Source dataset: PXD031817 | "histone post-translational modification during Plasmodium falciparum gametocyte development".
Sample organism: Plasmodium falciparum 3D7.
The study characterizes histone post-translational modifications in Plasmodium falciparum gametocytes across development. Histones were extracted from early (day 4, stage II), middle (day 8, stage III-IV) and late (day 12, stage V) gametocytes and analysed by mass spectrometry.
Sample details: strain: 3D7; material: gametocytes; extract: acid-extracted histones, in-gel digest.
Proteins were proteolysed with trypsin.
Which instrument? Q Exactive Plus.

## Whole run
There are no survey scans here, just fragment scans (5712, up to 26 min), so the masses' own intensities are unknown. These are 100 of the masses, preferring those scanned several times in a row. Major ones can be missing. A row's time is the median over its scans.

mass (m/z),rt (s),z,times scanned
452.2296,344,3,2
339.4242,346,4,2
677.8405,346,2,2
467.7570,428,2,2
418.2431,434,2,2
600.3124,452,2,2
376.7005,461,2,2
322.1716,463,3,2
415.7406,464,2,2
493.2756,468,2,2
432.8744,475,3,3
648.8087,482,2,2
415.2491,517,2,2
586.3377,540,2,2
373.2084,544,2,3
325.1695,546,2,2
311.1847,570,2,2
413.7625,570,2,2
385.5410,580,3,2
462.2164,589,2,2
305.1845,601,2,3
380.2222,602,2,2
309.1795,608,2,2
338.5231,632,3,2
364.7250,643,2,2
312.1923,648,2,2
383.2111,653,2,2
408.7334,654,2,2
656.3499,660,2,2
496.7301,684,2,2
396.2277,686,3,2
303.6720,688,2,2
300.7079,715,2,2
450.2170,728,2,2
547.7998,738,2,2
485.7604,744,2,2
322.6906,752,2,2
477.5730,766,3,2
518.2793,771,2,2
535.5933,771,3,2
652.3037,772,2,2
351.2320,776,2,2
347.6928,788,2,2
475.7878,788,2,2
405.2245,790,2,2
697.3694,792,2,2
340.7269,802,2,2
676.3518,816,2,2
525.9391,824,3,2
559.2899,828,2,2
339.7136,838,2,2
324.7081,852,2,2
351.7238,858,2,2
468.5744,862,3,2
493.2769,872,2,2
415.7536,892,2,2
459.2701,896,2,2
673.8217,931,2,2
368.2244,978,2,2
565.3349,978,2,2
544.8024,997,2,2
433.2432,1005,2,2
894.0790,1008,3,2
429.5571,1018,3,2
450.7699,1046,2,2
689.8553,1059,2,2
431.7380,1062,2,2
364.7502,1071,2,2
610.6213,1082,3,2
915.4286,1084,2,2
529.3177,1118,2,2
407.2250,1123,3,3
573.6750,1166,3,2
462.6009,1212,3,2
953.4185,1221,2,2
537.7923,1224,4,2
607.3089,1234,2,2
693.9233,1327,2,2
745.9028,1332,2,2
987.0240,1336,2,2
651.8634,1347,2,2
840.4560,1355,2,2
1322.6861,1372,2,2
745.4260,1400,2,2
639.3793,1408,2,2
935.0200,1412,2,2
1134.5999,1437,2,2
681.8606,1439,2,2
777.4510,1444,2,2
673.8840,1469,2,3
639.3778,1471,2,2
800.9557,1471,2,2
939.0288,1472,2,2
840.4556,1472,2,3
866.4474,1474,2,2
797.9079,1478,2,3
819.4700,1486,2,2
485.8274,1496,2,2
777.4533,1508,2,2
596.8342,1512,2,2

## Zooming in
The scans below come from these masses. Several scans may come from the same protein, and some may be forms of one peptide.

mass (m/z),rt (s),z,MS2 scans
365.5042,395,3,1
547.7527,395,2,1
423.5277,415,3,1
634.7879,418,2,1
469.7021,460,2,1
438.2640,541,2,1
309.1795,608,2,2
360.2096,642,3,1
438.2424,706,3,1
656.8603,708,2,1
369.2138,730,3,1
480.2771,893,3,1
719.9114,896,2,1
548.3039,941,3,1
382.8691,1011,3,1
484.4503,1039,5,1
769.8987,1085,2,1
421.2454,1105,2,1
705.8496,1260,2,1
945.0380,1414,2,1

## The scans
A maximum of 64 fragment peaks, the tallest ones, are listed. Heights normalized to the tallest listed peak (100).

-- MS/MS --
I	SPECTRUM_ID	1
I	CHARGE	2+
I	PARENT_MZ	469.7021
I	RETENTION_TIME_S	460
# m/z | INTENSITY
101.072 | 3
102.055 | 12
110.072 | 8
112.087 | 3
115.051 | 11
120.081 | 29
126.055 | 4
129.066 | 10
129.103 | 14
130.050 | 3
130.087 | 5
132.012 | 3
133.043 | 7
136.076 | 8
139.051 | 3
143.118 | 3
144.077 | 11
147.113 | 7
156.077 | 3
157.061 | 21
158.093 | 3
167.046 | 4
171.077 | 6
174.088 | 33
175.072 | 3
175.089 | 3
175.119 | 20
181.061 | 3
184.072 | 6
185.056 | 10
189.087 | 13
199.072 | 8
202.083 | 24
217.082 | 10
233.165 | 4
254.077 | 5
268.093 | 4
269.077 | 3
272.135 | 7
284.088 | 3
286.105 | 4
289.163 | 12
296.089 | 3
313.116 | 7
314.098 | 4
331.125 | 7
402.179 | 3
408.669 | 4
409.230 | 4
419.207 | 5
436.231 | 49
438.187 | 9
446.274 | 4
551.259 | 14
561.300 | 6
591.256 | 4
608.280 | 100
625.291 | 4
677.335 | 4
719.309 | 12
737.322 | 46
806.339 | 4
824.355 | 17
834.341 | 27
Rank 1: NSEGDFNR - confident, 99%
Ions assigned: 102.055 (imm. E); 112.087 (imm. R-NH3); 120.081 (imm. F); 158.093 (y1-NH3+); 174.088 (a2+); 175.089 (a2+ iso1); 175.119 (y1+); 184.072 (b2-H2O+); 185.056 (b2-NH3+); 189.087 (SE-CO internal); 199.072 (SE-H2O internal); 202.083 (b2+); 217.082 (SE internal); 272.135 (y2-NH3+); 289.163 (y2+); 313.116 (b3-H2O+); 314.098 (b3-NH3+); 331.125 (b3+); 419.207 (y3-NH3+); 436.231 (y3+); 551.259 (y4+); 591.256 (y5-NH3+); 608.280 (y5+); 719.309 (y6-H2O+); 737.322 (y6+); 806.339 (y7-H2O+); 824.355 (y7+)

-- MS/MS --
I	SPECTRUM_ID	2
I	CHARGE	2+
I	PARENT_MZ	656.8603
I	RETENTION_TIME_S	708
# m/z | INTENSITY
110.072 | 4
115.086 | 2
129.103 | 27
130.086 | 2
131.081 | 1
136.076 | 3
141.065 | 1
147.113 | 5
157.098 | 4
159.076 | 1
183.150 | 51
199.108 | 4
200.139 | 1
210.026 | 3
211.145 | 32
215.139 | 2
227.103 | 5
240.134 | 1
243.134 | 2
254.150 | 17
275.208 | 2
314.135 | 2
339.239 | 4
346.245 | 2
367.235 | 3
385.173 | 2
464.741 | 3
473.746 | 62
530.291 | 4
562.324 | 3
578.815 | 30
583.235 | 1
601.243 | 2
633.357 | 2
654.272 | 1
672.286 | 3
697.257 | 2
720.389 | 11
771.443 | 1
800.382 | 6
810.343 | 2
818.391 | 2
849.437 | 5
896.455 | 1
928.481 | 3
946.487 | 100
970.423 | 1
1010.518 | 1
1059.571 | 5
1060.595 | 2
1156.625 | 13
Rank 1: GVPLPESASEAKK - confident, 99%
Ions assigned: 129.103 (a2+); 130.086 (y1-NH3+); 131.081 (SA-CO internal); 141.065 (SA-H2O internal); 147.113 (y1+); 157.098 (b2+); 159.076 (SA internal); 183.150 (PL-CO internal); 199.108 (PE-CO internal); 200.139 (AK internal); 211.145 (PL internal); 227.103 (PE internal); 254.150 (b3+); 275.208 (y2+); 314.135 (PES internal); 339.239 (a4+); 346.245 (y3+); 367.235 (b4+); 385.173 (PESA internal); 464.741 (y9-H2O++); 473.746 (y9++); 530.291 (y10++); 562.324 (y5+); 578.815 (y11++); 601.243 (PESASE internal); 633.357 (y6+); 720.389 (y7+); 849.437 (y8+); 928.481 (y9-H2O+); 946.487 (y9+); 1059.571 (y10+); 1156.625 (y11+)

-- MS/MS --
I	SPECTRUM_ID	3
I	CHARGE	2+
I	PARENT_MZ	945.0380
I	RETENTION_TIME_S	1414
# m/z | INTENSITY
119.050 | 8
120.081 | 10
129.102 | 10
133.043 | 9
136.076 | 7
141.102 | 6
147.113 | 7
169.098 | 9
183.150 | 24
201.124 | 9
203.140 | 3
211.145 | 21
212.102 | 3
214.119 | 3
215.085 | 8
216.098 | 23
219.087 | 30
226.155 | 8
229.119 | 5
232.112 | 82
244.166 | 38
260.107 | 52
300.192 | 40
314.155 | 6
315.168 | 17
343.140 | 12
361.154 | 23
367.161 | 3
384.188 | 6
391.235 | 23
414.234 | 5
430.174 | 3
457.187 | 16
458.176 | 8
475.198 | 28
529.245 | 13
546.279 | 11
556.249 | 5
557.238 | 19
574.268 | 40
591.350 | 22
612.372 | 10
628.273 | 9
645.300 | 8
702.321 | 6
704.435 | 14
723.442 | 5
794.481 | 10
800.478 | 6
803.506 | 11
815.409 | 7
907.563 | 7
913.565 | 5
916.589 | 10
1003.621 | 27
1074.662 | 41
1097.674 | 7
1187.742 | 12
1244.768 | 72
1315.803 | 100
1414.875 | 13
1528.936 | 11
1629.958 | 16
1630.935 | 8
Rank 1: C[Carbamidomethyl]VTNVAGLASLVISLFPK - confident, 99%
Ions assigned: 120.081 (imm. F); 129.102 (y1-H2O+); 133.043 (a1+); 147.113 (y1+); 201.124 (VT internal); 214.119 (NV internal); 216.098 (TN internal); 226.155 (y2-H2O+); 232.112 (a2+); 244.166 (y2+); 260.107 (b2+); 300.192 (SLV internal); 315.168 (VTN internal); 343.140 (b3-H2O+); 361.154 (b3+); 391.235 (y3+); 414.234 (VTNV internal); 457.187 (b4-H2O+); 458.176 (b4-NH3+); 475.198 (b4+); 557.238 (b5-NH3+); 574.268 (b5+); 591.350 (y5+); 628.273 (b6-NH3+); 645.300 (b6+); 702.321 (b7+); 704.435 (y6+); 803.506 (y7+); 815.409 (b8+); 916.589 (y8+); 1003.621 (y9+); 1074.662 (y10+); 1187.742 (y11+); 1244.768 (y12+); 1315.803 (y13+); 1414.875 (y14+); 1629.958 (y16+)

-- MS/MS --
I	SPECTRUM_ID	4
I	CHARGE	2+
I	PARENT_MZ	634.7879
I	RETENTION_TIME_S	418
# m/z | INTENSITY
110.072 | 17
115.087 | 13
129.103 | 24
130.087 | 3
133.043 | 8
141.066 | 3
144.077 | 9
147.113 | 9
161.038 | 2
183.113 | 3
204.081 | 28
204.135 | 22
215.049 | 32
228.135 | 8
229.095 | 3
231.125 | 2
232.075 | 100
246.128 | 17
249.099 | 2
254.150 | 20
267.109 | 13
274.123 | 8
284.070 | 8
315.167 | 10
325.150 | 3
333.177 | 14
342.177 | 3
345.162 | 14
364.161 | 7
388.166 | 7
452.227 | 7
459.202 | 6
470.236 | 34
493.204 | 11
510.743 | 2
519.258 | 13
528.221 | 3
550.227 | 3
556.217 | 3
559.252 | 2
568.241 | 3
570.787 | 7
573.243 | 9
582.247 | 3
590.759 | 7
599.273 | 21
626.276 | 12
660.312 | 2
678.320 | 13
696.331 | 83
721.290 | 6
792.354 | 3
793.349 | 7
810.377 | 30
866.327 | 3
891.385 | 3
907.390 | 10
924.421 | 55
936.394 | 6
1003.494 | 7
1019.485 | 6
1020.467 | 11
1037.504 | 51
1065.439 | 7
Rank 1: AC[Carbamidomethyl]LNNPEHEGK - confident, 99%
Ions assigned: 110.072 (imm. H); 129.103 (y1-H2O+); 130.087 (y1-NH3+); 133.043 (imm. C(cam)); 147.113 (y1+); 204.081 (a2+); 204.135 (y2+); 228.135 (LN internal); 229.095 (NN internal); 232.075 (b2+); 246.128 (C[Carbamidomethyl]L-CO internal); 249.099 (EH-H2O internal); 267.109 (EH internal); 274.123 (C[Carbamidomethyl]L internal); 315.167 (y3-H2O+); 333.177 (y3+); 342.177 (LNN internal); 345.162 (b3+); 364.161 (PEH internal); 388.166 (C[Carbamidomethyl]LN internal); 452.227 (y4-H2O+); 459.202 (b4+); 470.236 (y4+); 493.204 (PEHE internal); 510.743 (y9-NH3++); 519.258 (y9++); 550.227 (PEHEG internal); 556.217 (b5-NH3+); 573.243 (b5+); 582.247 (y5-NH3+); 590.759 (y10-NH3++); 599.273 (y5+); 626.276 (parent-NH3++); 678.320 (y6-H2O+); 696.331 (y6+); 792.354 (y7-H2O+); 793.349 (y7-NH3+); 810.377 (y7+); 907.390 (y8-NH3+); 924.421 (y8+); 936.394 (b8+); 1019.485 (y9-H2O+); 1020.467 (y9-NH3+); 1037.504 (y9+); 1065.439 (b9+)

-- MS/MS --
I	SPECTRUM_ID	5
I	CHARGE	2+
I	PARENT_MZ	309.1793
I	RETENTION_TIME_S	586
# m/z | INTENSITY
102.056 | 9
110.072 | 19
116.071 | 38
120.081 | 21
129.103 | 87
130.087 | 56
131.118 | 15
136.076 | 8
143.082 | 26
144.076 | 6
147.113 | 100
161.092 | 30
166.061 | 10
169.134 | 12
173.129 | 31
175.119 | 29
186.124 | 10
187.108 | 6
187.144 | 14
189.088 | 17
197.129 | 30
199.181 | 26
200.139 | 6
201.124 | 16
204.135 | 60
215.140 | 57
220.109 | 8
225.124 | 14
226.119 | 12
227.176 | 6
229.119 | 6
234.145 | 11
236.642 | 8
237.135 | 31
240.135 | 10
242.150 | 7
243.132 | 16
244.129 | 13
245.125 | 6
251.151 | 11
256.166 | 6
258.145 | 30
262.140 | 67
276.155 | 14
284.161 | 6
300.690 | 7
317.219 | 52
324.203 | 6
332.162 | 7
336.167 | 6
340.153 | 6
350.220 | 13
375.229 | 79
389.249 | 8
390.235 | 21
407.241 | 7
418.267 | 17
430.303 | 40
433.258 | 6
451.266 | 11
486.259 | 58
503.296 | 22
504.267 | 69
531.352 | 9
Rank 1: unidentified

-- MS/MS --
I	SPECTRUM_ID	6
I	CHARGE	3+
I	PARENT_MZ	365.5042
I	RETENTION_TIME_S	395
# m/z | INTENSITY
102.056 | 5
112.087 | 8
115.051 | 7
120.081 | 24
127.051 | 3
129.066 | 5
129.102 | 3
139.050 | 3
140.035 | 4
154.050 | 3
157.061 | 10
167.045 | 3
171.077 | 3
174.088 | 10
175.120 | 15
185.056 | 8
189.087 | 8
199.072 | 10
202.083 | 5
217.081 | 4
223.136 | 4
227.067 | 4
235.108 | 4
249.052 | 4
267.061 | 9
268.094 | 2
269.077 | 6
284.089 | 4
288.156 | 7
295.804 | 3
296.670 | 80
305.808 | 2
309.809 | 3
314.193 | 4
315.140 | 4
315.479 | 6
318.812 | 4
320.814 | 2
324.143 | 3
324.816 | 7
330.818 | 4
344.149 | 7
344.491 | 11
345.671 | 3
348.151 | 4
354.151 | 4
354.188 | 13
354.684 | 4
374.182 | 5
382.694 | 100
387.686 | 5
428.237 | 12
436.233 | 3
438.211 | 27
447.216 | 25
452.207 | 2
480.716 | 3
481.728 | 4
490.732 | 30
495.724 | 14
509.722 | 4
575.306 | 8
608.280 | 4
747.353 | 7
Rank 1: NSEGDFNRR - confident, 99%
Ions assigned: 102.056 (imm. E); 112.087 (imm. R-NH3); 120.081 (imm. F); 174.088 (a2+); 175.120 (y1+); 185.056 (b2-NH3+); 189.087 (SE-CO internal); 199.072 (SE-H2O internal); 202.083 (b2+); 217.081 (SE internal); 223.136 (y3++); 288.156 (y4-NH3++); 296.670 (y4++); 314.193 (y2-NH3+); 345.671 (y5-NH3++); 354.188 (y5++); 374.182 (y6-NH3++); 382.694 (y6++); 428.237 (y3-NH3+); 438.211 (y7-H2O++); 447.216 (y7++); 481.728 (y8-H2O++); 490.732 (y8++); 575.306 (y4-NH3+); 747.353 (y6-NH3+)

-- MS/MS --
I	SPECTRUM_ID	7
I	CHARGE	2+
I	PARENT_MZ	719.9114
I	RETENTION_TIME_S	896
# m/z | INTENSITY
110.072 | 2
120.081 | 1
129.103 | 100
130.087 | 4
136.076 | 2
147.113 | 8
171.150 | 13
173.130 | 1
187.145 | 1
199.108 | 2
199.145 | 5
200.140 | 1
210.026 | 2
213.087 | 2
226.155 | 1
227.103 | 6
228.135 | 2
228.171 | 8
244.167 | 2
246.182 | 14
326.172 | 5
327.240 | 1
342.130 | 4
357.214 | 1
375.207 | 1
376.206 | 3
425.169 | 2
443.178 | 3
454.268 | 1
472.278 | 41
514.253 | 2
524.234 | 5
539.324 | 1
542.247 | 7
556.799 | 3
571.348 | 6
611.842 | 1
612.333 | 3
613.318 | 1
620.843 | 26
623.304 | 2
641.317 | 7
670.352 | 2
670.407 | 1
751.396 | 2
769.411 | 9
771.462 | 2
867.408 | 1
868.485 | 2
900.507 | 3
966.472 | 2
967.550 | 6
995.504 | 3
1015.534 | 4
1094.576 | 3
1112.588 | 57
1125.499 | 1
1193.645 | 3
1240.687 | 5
Rank 1: VVKPDETVVPEVK - confident, 99%
Ions assigned: 129.103 (y1-H2O+); 130.087 (y1-NH3+); 147.113 (y1+); 171.150 (a2+); 199.108 (PE-CO internal); 199.145 (b2+); 213.087 (PD internal); 226.155 (KP internal); 227.103 (PE internal); 228.171 (y2-H2O+); 246.182 (y2+); 326.172 (b6-NH3++); 327.240 (b3+); 342.130 (PDE internal); 357.214 (y3-H2O+); 376.206 (b7-H2O++); 443.178 (PDET internal); 454.268 (y4-H2O+); 472.278 (y4+); 539.324 (b5+); 542.247 (PDETV internal); 556.799 (y10++); 571.348 (y5+); 611.842 (y11-H2O++); 612.333 (y11-NH3++); 620.843 (y11++); 641.317 (PDETVV internal); 751.396 (b7-H2O+); 769.411 (b7+); 771.462 (y7+); 868.485 (b8+); 900.507 (y8+); 967.550 (b9+); 1015.534 (y9+); 1094.576 (y10-H2O+); 1112.588 (y10+); 1193.645 (b11+); 1240.687 (y11+)

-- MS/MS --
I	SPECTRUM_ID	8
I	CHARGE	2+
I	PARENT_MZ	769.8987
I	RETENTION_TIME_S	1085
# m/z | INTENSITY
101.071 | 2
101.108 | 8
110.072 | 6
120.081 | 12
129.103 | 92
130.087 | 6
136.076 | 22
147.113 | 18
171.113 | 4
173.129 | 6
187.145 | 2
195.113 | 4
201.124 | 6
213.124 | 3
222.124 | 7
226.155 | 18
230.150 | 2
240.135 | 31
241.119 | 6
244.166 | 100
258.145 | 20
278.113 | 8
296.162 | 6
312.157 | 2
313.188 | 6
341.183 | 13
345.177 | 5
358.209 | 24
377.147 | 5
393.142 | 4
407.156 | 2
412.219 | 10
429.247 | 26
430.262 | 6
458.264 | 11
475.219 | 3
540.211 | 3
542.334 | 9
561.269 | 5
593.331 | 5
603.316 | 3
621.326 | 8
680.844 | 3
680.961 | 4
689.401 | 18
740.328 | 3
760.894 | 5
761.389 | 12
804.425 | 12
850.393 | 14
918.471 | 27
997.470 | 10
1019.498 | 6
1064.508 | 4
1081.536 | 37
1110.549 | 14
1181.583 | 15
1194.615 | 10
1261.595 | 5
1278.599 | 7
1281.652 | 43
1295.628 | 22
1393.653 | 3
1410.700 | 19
Rank 1: KESLYNDFIANPK - confident, 99%
Ions assigned: 101.108 (a1+); 120.081 (imm. F); 129.103 (y1-H2O+); 130.087 (y1-NH3+); 136.076 (imm. Y); 147.113 (y1+); 173.129 (SL-CO internal); 201.124 (SL internal); 226.155 (y2-H2O+); 230.150 (a2+); 240.135 (b2-H2O+); 241.119 (b2-NH3+); 244.166 (y2+); 258.145 (b2+); 278.113 (YN internal); 341.183 (y3-NH3+); 345.177 (b3+); 358.209 (y3+); 377.147 (NDF internal); 393.142 (YND internal); 412.219 (y4-NH3+); 429.247 (y4+); 458.264 (b4+); 540.211 (YNDF internal); 542.334 (y5+); 593.331 (a5+); 603.316 (b5-H2O+); 621.326 (b5+); 689.401 (y6+); 760.894 (parent-H2O++); 761.389 (parent-NH3++); 804.425 (y7+); 850.393 (b7+); 918.471 (y8+); 997.470 (b8+); 1064.508 (y9-NH3+); 1081.536 (y9+); 1110.549 (b9+); 1181.583 (b10+); 1194.615 (y10+); 1278.599 (b11-NH3+); 1281.652 (y11+); 1295.628 (b11+); 1393.653 (y12-NH3+); 1410.700 (y12+)

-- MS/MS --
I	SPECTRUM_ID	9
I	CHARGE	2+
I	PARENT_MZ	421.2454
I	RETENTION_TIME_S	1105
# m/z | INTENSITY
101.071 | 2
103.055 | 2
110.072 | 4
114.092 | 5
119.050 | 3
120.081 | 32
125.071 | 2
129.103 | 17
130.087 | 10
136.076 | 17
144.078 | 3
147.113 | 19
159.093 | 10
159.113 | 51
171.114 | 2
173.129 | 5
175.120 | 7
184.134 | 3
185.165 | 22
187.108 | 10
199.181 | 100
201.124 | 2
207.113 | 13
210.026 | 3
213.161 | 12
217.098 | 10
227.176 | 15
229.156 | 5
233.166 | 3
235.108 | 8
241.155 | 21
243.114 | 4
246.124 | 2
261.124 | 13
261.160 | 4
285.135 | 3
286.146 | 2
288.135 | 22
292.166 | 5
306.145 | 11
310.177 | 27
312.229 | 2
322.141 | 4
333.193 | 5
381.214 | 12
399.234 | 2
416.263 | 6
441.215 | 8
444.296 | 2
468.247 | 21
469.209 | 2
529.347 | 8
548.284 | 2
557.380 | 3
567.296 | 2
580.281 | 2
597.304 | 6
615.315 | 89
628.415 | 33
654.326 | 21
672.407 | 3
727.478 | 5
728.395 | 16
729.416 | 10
Rank 1: LIFSAYK - confident, 99%
Ions assigned: 120.081 (imm. F); 129.103 (y1-H2O+); 130.087 (y1-NH3+); 136.076 (imm. Y); 147.113 (y1+); 199.181 (a2+); 207.113 (FS-CO internal); 217.098 (FS-H2O internal); 227.176 (b2+); 233.166 (IF-CO internal); 235.108 (FS internal); 261.160 (IF internal); 288.135 (FSA-H2O internal); 292.166 (y2-H2O+); 306.145 (FSA internal); 310.177 (y2+); 322.141 (SAY internal); 381.214 (y3+); 468.247 (y4+); 469.209 (FSAY internal); 597.304 (y5-H2O+); 615.315 (y5+); 728.395 (y6+)

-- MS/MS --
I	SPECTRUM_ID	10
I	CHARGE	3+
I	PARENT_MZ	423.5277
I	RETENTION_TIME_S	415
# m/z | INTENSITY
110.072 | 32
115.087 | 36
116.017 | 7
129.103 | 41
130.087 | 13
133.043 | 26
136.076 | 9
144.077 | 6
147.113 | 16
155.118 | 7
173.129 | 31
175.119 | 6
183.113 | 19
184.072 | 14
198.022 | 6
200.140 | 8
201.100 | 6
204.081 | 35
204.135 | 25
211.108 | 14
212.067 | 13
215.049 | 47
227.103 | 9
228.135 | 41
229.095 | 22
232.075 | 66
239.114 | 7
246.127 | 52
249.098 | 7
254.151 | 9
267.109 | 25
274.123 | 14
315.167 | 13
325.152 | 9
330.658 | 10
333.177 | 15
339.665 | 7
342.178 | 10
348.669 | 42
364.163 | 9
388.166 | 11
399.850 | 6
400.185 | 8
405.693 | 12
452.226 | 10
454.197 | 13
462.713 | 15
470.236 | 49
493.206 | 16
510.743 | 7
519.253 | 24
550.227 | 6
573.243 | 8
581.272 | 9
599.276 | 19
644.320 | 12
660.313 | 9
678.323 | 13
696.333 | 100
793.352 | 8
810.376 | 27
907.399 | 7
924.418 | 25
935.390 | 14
Same neutral mass as scan 4, in a different charge state and at about the same time. The peaks in common include scan 4's y2+, y3+, y4+, y5+, y6+, y7+, y8+ and y9++.
Rank 1: AC[Carbamidomethyl]LNNPEHEGK - confident, 99%
Ions assigned: 110.072 (imm. H); 129.103 (y1-H2O+); 130.087 (y1-NH3+); 133.043 (imm. C(cam)); 147.113 (y1+); 200.140 (LN-CO internal); 201.100 (NN-CO internal); 204.081 (a2+); 204.135 (y2+); 227.103 (PE internal); 228.135 (LN internal); 229.095 (NN internal); 232.075 (b2+); 239.114 (EH-CO internal); 246.127 (C[Carbamidomethyl]L-CO internal); 249.098 (EH-H2O internal); 267.109 (EH internal); 274.123 (C[Carbamidomethyl]L internal); 315.167 (y3-H2O+); 333.177 (y3+); 339.665 (y6-H2O++); 342.178 (LNN internal); 348.669 (y6++); 364.163 (PEH internal); 388.166 (C[Carbamidomethyl]LN internal); 399.850 (y10+++); 400.185 (y10+++ iso1); 405.693 (y7++); 452.226 (y4-H2O+); 454.197 (y8-NH3++); 462.713 (y8++); 470.236 (y4+); 493.206 (PEHE internal); 510.743 (y9-NH3++); 519.253 (y9++); 550.227 (PEHEG internal); 573.243 (b5+); 581.272 (y5-H2O+); 599.276 (y5+); 678.323 (y6-H2O+); 696.333 (y6+); 793.352 (y7-NH3+); 810.376 (y7+); 907.399 (y8-NH3+); 924.418 (y8+)

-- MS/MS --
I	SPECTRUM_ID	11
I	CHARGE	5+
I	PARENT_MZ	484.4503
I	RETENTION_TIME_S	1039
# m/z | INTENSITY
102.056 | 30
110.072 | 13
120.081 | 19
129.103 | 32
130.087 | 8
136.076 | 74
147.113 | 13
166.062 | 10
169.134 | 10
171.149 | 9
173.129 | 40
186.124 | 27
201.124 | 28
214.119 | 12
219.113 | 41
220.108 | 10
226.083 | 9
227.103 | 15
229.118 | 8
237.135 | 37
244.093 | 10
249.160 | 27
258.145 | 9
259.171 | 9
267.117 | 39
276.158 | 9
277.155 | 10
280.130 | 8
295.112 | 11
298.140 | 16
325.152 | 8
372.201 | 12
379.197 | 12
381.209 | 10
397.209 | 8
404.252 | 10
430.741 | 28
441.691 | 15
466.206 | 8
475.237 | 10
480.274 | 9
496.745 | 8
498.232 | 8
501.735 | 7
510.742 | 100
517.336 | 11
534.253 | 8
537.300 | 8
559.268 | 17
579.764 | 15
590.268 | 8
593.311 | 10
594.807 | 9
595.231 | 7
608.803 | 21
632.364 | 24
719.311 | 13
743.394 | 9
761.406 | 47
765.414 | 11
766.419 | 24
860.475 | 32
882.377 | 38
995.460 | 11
Rank 1: VHNDEKPEAPVENVVEDLKEK - confident, 99%
Ions assigned: 102.056 (imm. E); 110.072 (imm. H); 129.103 (y1-H2O+); 130.087 (y1-NH3+); 147.113 (y1+); 237.135 (b2+); 258.145 (y2-H2O+); 259.171 (y4++); 276.158 (y2+); 280.130 (PEA-H2O internal); 298.140 (PEA internal); 372.201 (y6-H2O++); 381.209 (y6++); 397.209 (EAPV internal); 404.252 (y3+); 430.741 (y7++); 466.206 (b4+); 480.274 (y8++); 501.735 (b9-H2O++); 510.742 (b9++); 517.336 (y4+); 537.300 (y9++); 559.268 (b10++); 608.803 (b11++); 632.364 (y5+); 743.394 (y6-H2O+); 761.406 (y6+); 860.475 (y7+)
Probably co-isolated: YMYLYEDHYR (3+), giving 295.112 (b2+); 590.268 (y4+); 719.311 (y5+); 882.377 (y6+); 995.460 (y7+)

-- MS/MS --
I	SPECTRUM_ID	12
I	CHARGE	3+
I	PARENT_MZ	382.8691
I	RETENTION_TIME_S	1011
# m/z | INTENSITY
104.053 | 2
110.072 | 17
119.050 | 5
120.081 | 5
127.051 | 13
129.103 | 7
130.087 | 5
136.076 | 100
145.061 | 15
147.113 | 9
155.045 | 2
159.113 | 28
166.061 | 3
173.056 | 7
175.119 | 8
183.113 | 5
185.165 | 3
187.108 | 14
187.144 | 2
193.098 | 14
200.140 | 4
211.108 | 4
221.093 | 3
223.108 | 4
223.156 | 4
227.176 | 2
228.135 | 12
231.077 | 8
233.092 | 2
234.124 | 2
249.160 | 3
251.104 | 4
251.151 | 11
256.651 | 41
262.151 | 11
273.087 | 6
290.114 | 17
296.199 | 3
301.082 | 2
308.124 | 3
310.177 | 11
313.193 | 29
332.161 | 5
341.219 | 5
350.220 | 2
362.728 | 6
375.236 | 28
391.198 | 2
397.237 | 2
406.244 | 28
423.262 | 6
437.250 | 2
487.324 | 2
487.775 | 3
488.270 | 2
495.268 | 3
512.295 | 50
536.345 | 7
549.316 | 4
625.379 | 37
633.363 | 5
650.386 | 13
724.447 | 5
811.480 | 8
Rank 1: DGYSVIHLSR - confident, 99%
Ions assigned: 110.072 (imm. H); 136.076 (imm. Y); 145.061 (a2+); 155.045 (b2-H2O+); 159.113 (SV-CO internal); 173.056 (b2+); 175.119 (y1+); 187.108 (SV internal); 193.098 (GY-CO internal); 221.093 (GY internal); 223.108 (YS-CO internal); 223.156 (IH-CO internal); 233.092 (YS-H2O internal); 251.104 (YS internal); 251.151 (IH internal); 256.651 (y4++); 262.151 (y2+); 308.124 (a3+); 313.193 (y5++); 350.220 (VIH internal); 362.728 (y6++); 375.236 (y3+); 397.237 (y7-H2O++); 406.244 (y7++); 437.250 (SVIH internal); 487.775 (y8++); 495.268 (y4-NH3+); 512.295 (y4+); 625.379 (y5+); 724.447 (y6+); 811.480 (y7+)

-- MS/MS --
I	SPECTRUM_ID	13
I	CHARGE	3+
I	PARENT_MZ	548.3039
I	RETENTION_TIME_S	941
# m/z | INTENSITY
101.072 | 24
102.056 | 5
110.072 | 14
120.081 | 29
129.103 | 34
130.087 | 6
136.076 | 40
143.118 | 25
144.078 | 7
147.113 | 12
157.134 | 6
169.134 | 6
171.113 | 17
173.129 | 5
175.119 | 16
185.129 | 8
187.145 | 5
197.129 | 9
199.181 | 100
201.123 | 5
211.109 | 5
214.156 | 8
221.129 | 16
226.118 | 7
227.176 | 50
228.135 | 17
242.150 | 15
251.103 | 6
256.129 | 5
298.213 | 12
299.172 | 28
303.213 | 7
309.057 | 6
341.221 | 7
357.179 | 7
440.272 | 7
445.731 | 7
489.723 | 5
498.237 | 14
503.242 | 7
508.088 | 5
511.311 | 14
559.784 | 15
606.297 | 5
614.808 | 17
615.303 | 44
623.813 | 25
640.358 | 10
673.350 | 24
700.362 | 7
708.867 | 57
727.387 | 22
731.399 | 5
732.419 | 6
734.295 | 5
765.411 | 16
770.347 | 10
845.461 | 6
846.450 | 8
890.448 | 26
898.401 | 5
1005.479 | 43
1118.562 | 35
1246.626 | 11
Rank 1: ILAVQLDYSEAHRK - confident, 99%
Ions assigned: 101.072 (imm. Q); 102.056 (imm. E); 110.072 (imm. H); 129.103 (y1-H2O+); 130.087 (y1-NH3+); 136.076 (imm. Y); 143.118 (AV-CO internal); 147.113 (y1+); 157.134 (LA-CO internal); 171.113 (AV internal); 185.129 (LA internal); 199.181 (a2+); 214.156 (QL-CO internal); 227.176 (b2+); 228.135 (VQ internal); 242.150 (QL internal); 251.103 (YS internal); 298.213 (b3+); 299.172 (AVQ internal); 303.213 (y2+); 341.221 (VQL internal); 357.179 (QLD internal); 440.272 (y3+); 445.731 (y7++); 503.242 (y8++); 511.311 (y4+); 559.784 (y9++); 614.808 (y10-H2O++); 615.303 (y10-NH3++); 623.813 (y10++); 640.358 (y5+); 673.350 (y11++); 708.867 (y12++); 727.387 (y6+); 765.411 (y13++); 890.448 (y7+); 1005.479 (y8+); 1118.562 (y9+); 1246.626 (y10+)

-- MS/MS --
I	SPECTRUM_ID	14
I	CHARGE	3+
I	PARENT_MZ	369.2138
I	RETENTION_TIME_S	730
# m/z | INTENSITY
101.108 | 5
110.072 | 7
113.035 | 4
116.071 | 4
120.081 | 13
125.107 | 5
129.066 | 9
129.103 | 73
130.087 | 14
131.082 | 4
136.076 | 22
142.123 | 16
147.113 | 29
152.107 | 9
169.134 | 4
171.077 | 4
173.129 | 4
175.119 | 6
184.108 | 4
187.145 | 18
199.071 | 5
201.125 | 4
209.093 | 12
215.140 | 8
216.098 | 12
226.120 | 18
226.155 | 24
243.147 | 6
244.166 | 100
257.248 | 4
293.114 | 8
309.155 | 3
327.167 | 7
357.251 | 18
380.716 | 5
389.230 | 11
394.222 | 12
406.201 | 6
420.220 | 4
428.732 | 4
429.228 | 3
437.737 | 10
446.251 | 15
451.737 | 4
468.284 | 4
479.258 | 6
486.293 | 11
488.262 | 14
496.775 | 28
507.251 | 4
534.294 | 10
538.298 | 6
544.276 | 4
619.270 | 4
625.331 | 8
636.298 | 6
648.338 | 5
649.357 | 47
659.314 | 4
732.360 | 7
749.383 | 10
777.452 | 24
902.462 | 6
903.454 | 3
Rank 1: LTNKYELPK - confident, 99%
Ions assigned: 101.108 (imm. K); 129.103 (y1-H2O+); 130.087 (y1-NH3+); 136.076 (imm. Y); 147.113 (y1+); 187.145 (a2+); 215.140 (b2+); 216.098 (TN internal); 226.155 (y2-H2O+); 243.147 (NK internal); 244.166 (y2+); 293.114 (YE internal); 357.251 (y3+); 380.716 (y6-NH3++); 389.230 (y6++); 406.201 (YEL internal); 437.737 (y7-NH3++); 446.251 (y7++); 468.284 (y4-H2O+); 486.293 (y4+); 488.262 (y8-NH3++); 496.775 (y8++); 534.294 (KYEL internal); 649.357 (y5+); 732.360 (b6-NH3+); 749.383 (b6+); 777.452 (y6+)

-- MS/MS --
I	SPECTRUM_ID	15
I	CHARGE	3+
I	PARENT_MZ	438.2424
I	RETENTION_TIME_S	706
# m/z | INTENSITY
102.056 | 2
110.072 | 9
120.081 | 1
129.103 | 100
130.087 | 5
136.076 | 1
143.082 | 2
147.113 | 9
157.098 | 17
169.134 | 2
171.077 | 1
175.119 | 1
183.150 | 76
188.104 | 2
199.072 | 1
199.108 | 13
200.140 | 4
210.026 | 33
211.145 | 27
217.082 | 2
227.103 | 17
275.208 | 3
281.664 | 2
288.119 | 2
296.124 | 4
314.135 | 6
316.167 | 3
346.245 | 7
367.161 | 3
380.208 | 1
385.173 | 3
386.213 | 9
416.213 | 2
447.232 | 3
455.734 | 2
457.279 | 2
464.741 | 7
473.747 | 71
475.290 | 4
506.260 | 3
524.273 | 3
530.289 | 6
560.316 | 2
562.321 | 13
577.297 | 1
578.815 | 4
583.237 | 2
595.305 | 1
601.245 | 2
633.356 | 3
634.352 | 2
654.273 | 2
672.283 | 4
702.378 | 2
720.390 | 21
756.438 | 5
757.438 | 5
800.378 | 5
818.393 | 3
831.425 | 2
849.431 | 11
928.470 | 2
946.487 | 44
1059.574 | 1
The same neutral mass as scan 2, at another charge and at about the same time. The peaks in common include that scan's y6+, y7+, y8+, y9+, y9++, y10+, y10++ and y11++.
Rank 1: GVPLPESASEAKK - confident, 99%
Ions assigned: 102.056 (imm. E); 129.103 (a2+); 130.087 (y1-NH3+); 147.113 (y1+); 157.098 (b2+); 183.150 (PL-CO internal); 199.072 (ES-H2O internal); 199.108 (PE-CO internal); 200.140 (AK internal); 211.145 (PL internal); 217.082 (ES internal); 227.103 (PE internal); 275.208 (y2+); 281.664 (y5++); 288.119 (ESA internal); 296.124 (PES-H2O internal); 314.135 (PES internal); 346.245 (y3+); 385.173 (PESA internal); 386.213 (y11+++); 416.213 (y8-H2O++); 457.279 (y4-H2O+); 464.741 (y9-H2O++); 473.747 (y9++); 475.290 (y4+); 524.273 (PLPES internal); 530.289 (y10++); 562.321 (y5+); 578.815 (y11++); 601.245 (PESASE internal); 633.356 (y6+); 702.378 (y7-H2O+); 720.390 (y7+); 831.425 (y8-H2O+); 849.431 (y8+); 928.470 (y9-H2O+); 946.487 (y9+); 1059.574 (y10+)

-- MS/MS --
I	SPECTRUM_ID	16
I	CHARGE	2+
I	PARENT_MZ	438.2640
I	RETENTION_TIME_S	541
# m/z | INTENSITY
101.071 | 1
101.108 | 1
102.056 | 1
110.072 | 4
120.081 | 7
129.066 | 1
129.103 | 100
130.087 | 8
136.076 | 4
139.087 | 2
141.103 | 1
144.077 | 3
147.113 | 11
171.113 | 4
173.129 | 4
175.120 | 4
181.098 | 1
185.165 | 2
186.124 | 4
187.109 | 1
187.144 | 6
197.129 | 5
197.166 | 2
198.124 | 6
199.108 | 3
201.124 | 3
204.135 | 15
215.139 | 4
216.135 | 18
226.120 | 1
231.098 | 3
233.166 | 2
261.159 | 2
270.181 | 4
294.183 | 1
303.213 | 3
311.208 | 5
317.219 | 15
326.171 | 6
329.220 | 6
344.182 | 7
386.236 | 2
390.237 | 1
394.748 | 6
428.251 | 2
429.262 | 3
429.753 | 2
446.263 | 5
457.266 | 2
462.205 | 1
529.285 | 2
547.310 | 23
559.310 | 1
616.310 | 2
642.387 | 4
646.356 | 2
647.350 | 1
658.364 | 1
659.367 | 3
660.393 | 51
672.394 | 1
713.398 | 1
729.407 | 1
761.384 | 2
Rank 1: SKLTELGK - confident, 99%
Ions assigned: 101.108 (imm. K); 102.056 (imm. E); 129.103 (y1-H2O+); 130.087 (y1-NH3+); 147.113 (y1+); 171.113 (LG internal); 186.124 (y2-H2O+); 187.109 (y2-NH3+); 187.144 (LT-CO internal); 197.129 (LT-H2O internal); 198.124 (b2-H2O+); 199.108 (b2-NH3+); 204.135 (y2+); 215.139 (LT internal); 216.135 (b2+); 231.098 (TE internal); 311.208 (b3-H2O+); 317.219 (y3+); 326.171 (LTE-H2O internal); 329.220 (b3+); 344.182 (LTE internal); 386.236 (y7-NH3++); 394.748 (y7++); 428.251 (y4-H2O+); 429.262 (parent-H2O++); 429.753 (parent-NH3++); 446.263 (y4+); 457.266 (LTEL internal); 547.310 (y5+); 559.310 (b5+); 642.387 (y6-H2O+); 660.393 (y6+); 672.394 (b6+)

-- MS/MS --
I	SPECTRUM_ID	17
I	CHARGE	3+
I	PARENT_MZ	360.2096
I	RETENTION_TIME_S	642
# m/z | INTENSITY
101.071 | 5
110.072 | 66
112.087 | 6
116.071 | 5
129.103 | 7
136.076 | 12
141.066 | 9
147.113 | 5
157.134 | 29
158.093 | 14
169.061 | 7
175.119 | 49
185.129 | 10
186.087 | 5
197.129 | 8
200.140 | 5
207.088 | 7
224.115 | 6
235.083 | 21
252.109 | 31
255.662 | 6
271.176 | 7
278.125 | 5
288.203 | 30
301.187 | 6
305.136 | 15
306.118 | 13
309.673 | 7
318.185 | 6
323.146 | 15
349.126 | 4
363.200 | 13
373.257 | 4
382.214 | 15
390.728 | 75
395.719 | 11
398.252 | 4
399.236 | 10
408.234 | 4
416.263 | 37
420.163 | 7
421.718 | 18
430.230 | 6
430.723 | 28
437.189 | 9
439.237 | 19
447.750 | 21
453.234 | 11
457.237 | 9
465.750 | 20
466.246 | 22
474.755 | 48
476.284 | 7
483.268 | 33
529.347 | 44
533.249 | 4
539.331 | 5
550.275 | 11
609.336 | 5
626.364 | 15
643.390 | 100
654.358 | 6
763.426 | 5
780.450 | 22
Rank 1: LANHNLQLR - confident, 99%
Ions assigned: 101.071 (imm. Q); 110.072 (imm. H); 112.087 (imm. R-NH3); 157.134 (a2+); 158.093 (y1-NH3+); 175.119 (y1+); 185.129 (b2+); 186.087 (AN internal); 224.115 (NH-CO internal); 252.109 (NH internal); 271.176 (a3+); 288.203 (y2+); 323.146 (ANH internal); 382.214 (y6-NH3++); 390.728 (y6++); 398.252 (y3-H2O+); 399.236 (y3-NH3+); 416.263 (y3+); 437.189 (ANHN internal); 439.237 (y7-NH3++); 447.750 (y7++); 474.755 (y8-NH3++); 483.268 (y8++); 529.347 (y4+); 533.249 (b5-NH3+); 550.275 (b5+); 626.364 (y5-NH3+); 643.390 (y5+); 763.426 (y6-NH3+); 780.450 (y6+)

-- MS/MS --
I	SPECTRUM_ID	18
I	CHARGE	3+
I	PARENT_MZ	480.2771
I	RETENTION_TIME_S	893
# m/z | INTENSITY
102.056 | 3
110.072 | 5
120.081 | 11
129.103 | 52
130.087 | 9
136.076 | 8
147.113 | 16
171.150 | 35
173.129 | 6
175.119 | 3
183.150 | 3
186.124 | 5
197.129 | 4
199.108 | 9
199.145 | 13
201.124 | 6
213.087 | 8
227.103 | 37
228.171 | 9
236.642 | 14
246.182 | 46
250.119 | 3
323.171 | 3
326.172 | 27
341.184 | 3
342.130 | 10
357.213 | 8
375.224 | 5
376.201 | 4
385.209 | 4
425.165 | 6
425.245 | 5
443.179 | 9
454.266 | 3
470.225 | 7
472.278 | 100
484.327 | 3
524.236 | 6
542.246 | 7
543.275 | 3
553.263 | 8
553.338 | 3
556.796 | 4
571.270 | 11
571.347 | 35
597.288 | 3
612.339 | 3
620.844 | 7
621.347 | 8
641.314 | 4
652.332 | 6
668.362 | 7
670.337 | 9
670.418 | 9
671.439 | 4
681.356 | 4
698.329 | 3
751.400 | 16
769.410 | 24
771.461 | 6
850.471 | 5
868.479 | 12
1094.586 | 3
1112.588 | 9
Same neutral mass as scan 7, in a different charge state and at about the same time. Shared peaks include scan 7's y1+, y2+, y4+, y5+, y7+, y10+, y10++ and y11++.
Rank 1: VVKPDETVVPEVK - confident, 99%
Ions assigned: 102.056 (imm. E); 129.103 (y1-H2O+); 130.087 (y1-NH3+); 147.113 (y1+); 171.150 (a2+); 173.129 (TV-CO internal); 197.129 (VP internal); 199.108 (PE-CO internal); 199.145 (b2+); 201.124 (TV internal); 213.087 (PD internal); 227.103 (PE internal); 228.171 (y2-H2O+); 236.642 (y4++); 246.182 (y2+); 326.172 (b6-NH3++); 341.184 (KPD internal); 342.130 (PDE internal); 357.213 (y3-H2O+); 375.224 (y3+); 376.201 (b7-H2O++); 385.209 (b7++); 443.179 (PDET internal); 454.266 (y4-H2O+); 470.225 (KPDE internal); 472.278 (y4+); 542.246 (PDETV internal); 553.338 (y5-H2O+); 556.796 (y10++); 571.347 (y5+); 620.844 (y11++); 621.347 (y11++ iso1); 641.314 (PDETVV internal); 668.362 (b6+); 670.418 (y6+); 751.400 (b7-H2O+); 769.410 (b7+); 771.461 (y7+); 850.471 (b8-H2O+); 868.479 (b8+); 1112.588 (y10+)

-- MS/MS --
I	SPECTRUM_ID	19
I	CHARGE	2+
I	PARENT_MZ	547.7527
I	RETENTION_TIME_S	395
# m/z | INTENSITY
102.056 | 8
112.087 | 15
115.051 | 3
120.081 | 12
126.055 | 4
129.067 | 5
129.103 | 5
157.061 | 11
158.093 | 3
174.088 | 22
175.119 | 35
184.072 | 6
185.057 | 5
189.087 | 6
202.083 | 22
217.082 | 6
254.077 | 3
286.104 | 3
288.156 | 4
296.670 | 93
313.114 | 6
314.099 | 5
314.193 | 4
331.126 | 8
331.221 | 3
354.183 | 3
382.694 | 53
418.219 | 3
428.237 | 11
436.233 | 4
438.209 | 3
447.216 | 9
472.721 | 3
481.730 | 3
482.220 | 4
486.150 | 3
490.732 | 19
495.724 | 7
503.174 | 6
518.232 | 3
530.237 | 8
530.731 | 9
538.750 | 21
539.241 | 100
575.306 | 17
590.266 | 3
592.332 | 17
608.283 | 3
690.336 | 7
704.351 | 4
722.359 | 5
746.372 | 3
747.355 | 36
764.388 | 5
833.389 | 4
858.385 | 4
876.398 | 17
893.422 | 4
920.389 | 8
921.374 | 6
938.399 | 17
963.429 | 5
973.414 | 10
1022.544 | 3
Same neutral mass as scan 6, in a different charge state and at about the same time. The peaks in common include scan 6's b2+, y1+, y4++, y5++, y6++, y7++ and y8++.
Rank 1: NSEGDFNRR - confident, 99%
Ions assigned: 102.056 (imm. E); 112.087 (imm. R-NH3); 120.081 (imm. F); 158.093 (y1-NH3+); 174.088 (a2+); 175.119 (y1+); 184.072 (b2-H2O+); 185.057 (b2-NH3+); 189.087 (SE-CO internal); 202.083 (b2+); 217.082 (SE internal); 288.156 (y4-NH3++); 296.670 (y4++); 313.114 (b3-H2O+); 314.099 (b3-NH3+); 314.193 (y2-NH3+); 331.126 (b3+); 331.221 (y2+); 354.183 (y5++); 382.694 (y6++); 418.219 (FNR internal); 428.237 (y3-NH3+); 438.209 (y7-H2O++); 447.216 (y7++); 481.730 (y8-H2O++); 482.220 (y8-NH3++); 486.150 (b5-NH3+); 490.732 (y8++); 503.174 (b5+); 538.750 (parent-H2O++); 539.241 (parent-NH3++); 575.306 (y4-NH3+); 592.332 (y4+); 690.336 (y5-NH3+); 746.372 (y6-H2O+); 747.355 (y6-NH3+); 764.388 (y6+); 876.398 (y7-NH3+); 893.422 (y7+); 920.389 (b8+); 963.429 (y8-NH3+)

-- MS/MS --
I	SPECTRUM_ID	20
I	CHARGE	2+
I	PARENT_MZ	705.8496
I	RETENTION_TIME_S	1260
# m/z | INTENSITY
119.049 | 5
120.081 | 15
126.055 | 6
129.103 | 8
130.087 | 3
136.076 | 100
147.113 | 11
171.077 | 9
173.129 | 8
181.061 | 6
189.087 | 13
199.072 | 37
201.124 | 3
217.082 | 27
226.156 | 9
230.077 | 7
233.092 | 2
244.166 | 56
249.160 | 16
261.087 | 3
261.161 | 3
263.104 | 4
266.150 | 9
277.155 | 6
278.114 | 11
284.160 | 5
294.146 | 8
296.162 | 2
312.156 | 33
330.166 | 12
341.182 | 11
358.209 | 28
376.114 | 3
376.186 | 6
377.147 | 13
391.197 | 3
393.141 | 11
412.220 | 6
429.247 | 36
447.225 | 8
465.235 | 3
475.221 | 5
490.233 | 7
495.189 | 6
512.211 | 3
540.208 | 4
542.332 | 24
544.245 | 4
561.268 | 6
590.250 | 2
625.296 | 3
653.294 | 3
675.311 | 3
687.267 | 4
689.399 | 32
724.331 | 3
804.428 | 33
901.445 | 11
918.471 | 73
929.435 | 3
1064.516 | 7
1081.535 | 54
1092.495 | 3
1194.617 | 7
Against scan 8, this peptide measures about 128.10 Da lighter. Shared peaks include scan 8's y3+, y4+, y5+, y6+, y7+, y8+, y9+ and y10+. Moved by the same mass: scan 8's b3+ to 217.082 (b2+ here), b4+ to 330.166 (b3+ here).
Rank 1: ESLYNDFIANPK - confident, 99%
Ions assigned: 120.081 (imm. F); 129.103 (y1-H2O+); 130.087 (y1-NH3+); 136.076 (imm. Y); 147.113 (y1+); 173.129 (SL-CO internal); 189.087 (a2+); 199.072 (b2-H2O+); 201.124 (SL internal); 217.082 (b2+); 226.156 (y2-H2O+); 230.077 (ND internal); 244.166 (y2+); 249.160 (LY-CO internal); 261.161 (FI internal); 263.104 (DF internal); 277.155 (LY internal); 278.114 (YN internal); 312.156 (b3-H2O+); 330.166 (b3+); 341.182 (y3-NH3+); 358.209 (y3+); 376.186 (DFI internal); 377.147 (NDF internal); 391.197 (LYN internal); 393.141 (YND internal); 412.220 (y4-NH3+); 429.247 (y4+); 447.225 (DFIA internal); 475.221 (b4-H2O+); 490.233 (NDFI internal); 540.208 (YNDF internal); 542.332 (y5+); 590.250 (b5-NH3+); 689.399 (y6+); 804.428 (y7+); 901.445 (y8-NH3+); 918.471 (y8+); 1064.516 (y9-NH3+); 1081.535 (y9+); 1194.617 (y10+)

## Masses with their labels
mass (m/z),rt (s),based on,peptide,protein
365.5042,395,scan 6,NSEGDFNRR,TMEM205-like domain-containing protein (Q8I546)
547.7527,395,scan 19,NSEGDFNRR,TMEM205-like domain-containing protein (Q8I546)
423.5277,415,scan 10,AC[Carbamidomethyl]LNNPEHEGK,Nucleoplasmin-like domain-containing protein (C0H4U4)
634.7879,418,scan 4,AC[Carbamidomethyl]LNNPEHEGK,Nucleoplasmin-like domain-containing protein (C0H4U4)
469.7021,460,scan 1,NSEGDFNR,TMEM205-like domain-containing protein (Q8I546)
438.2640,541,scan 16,SKLTELGK,Nucleoplasmin-like domain-containing protein (C0H4U4)
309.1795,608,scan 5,not assigned,-
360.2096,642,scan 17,LANHNLQLR,TMEM205-like domain-containing protein (Q8I546)
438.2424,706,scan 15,GVPLPESASEAKK,TMEM205-like domain-containing protein (Q8I546)
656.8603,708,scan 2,GVPLPESASEAKK,TMEM205-like domain-containing protein (Q8I546)
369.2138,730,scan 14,LTNKYELPK,eIF3h C-terminal domain-containing protein (Q8ILQ3)
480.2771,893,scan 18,VVKPDETVVPEVK,Nucleoplasmin-like domain-containing protein (C0H4U4)
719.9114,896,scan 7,VVKPDETVVPEVK,Nucleoplasmin-like domain-containing protein (C0H4U4)
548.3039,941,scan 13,ILAVQLDYSEAHRK,"26S proteasome regulatory subunit RPN3, putative (A0A5K1K9F3)"
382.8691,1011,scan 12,DGYSVIHLSR,Nucleoplasmin-like domain-containing protein (C0H4U4)
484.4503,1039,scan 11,VHNDEKPEAPVENVVEDLKEK,eIF3h C-terminal domain-containing protein (Q8ILQ3)
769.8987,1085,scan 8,KESLYNDFIANPK,TMEM205-like domain-containing protein (Q8I546)
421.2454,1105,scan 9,LIFSAYK,eIF3h C-terminal domain-containing protein (Q8ILQ3)
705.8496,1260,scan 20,ESLYNDFIANPK,TMEM205-like domain-containing protein (Q8I546)
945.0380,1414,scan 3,C[Carbamidomethyl]VTNVAGLASLVISLFPK,TMEM205-like domain-containing protein (Q8I546)

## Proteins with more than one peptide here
- Scans 1, 2, 3, 6, 8, 15, 17, 19 and 20: 7 peptides of TMEM205-like domain-containing protein (PF3D7_1237700, Q8I546). These scans cover residues 10-27, 71-83, 90-98, 123-131 and 159-171 of its 210 residues.
- Scans 4, 7, 10, 12, 16 and 18: 4 peptides of Nucleoplasmin-like domain-containing protein (PF3D7_0813300, C0H4U4). These scans cover residues 6-39 and 274-281 of its 315 residues.
- Scans 9, 11 and 14: 3 peptides of eIF3h C-terminal domain-containing protein (PF3D7_1419700, Q8ILQ3). These scans cover residues 10-30, 208-216 and 307-313 of its 509 residues.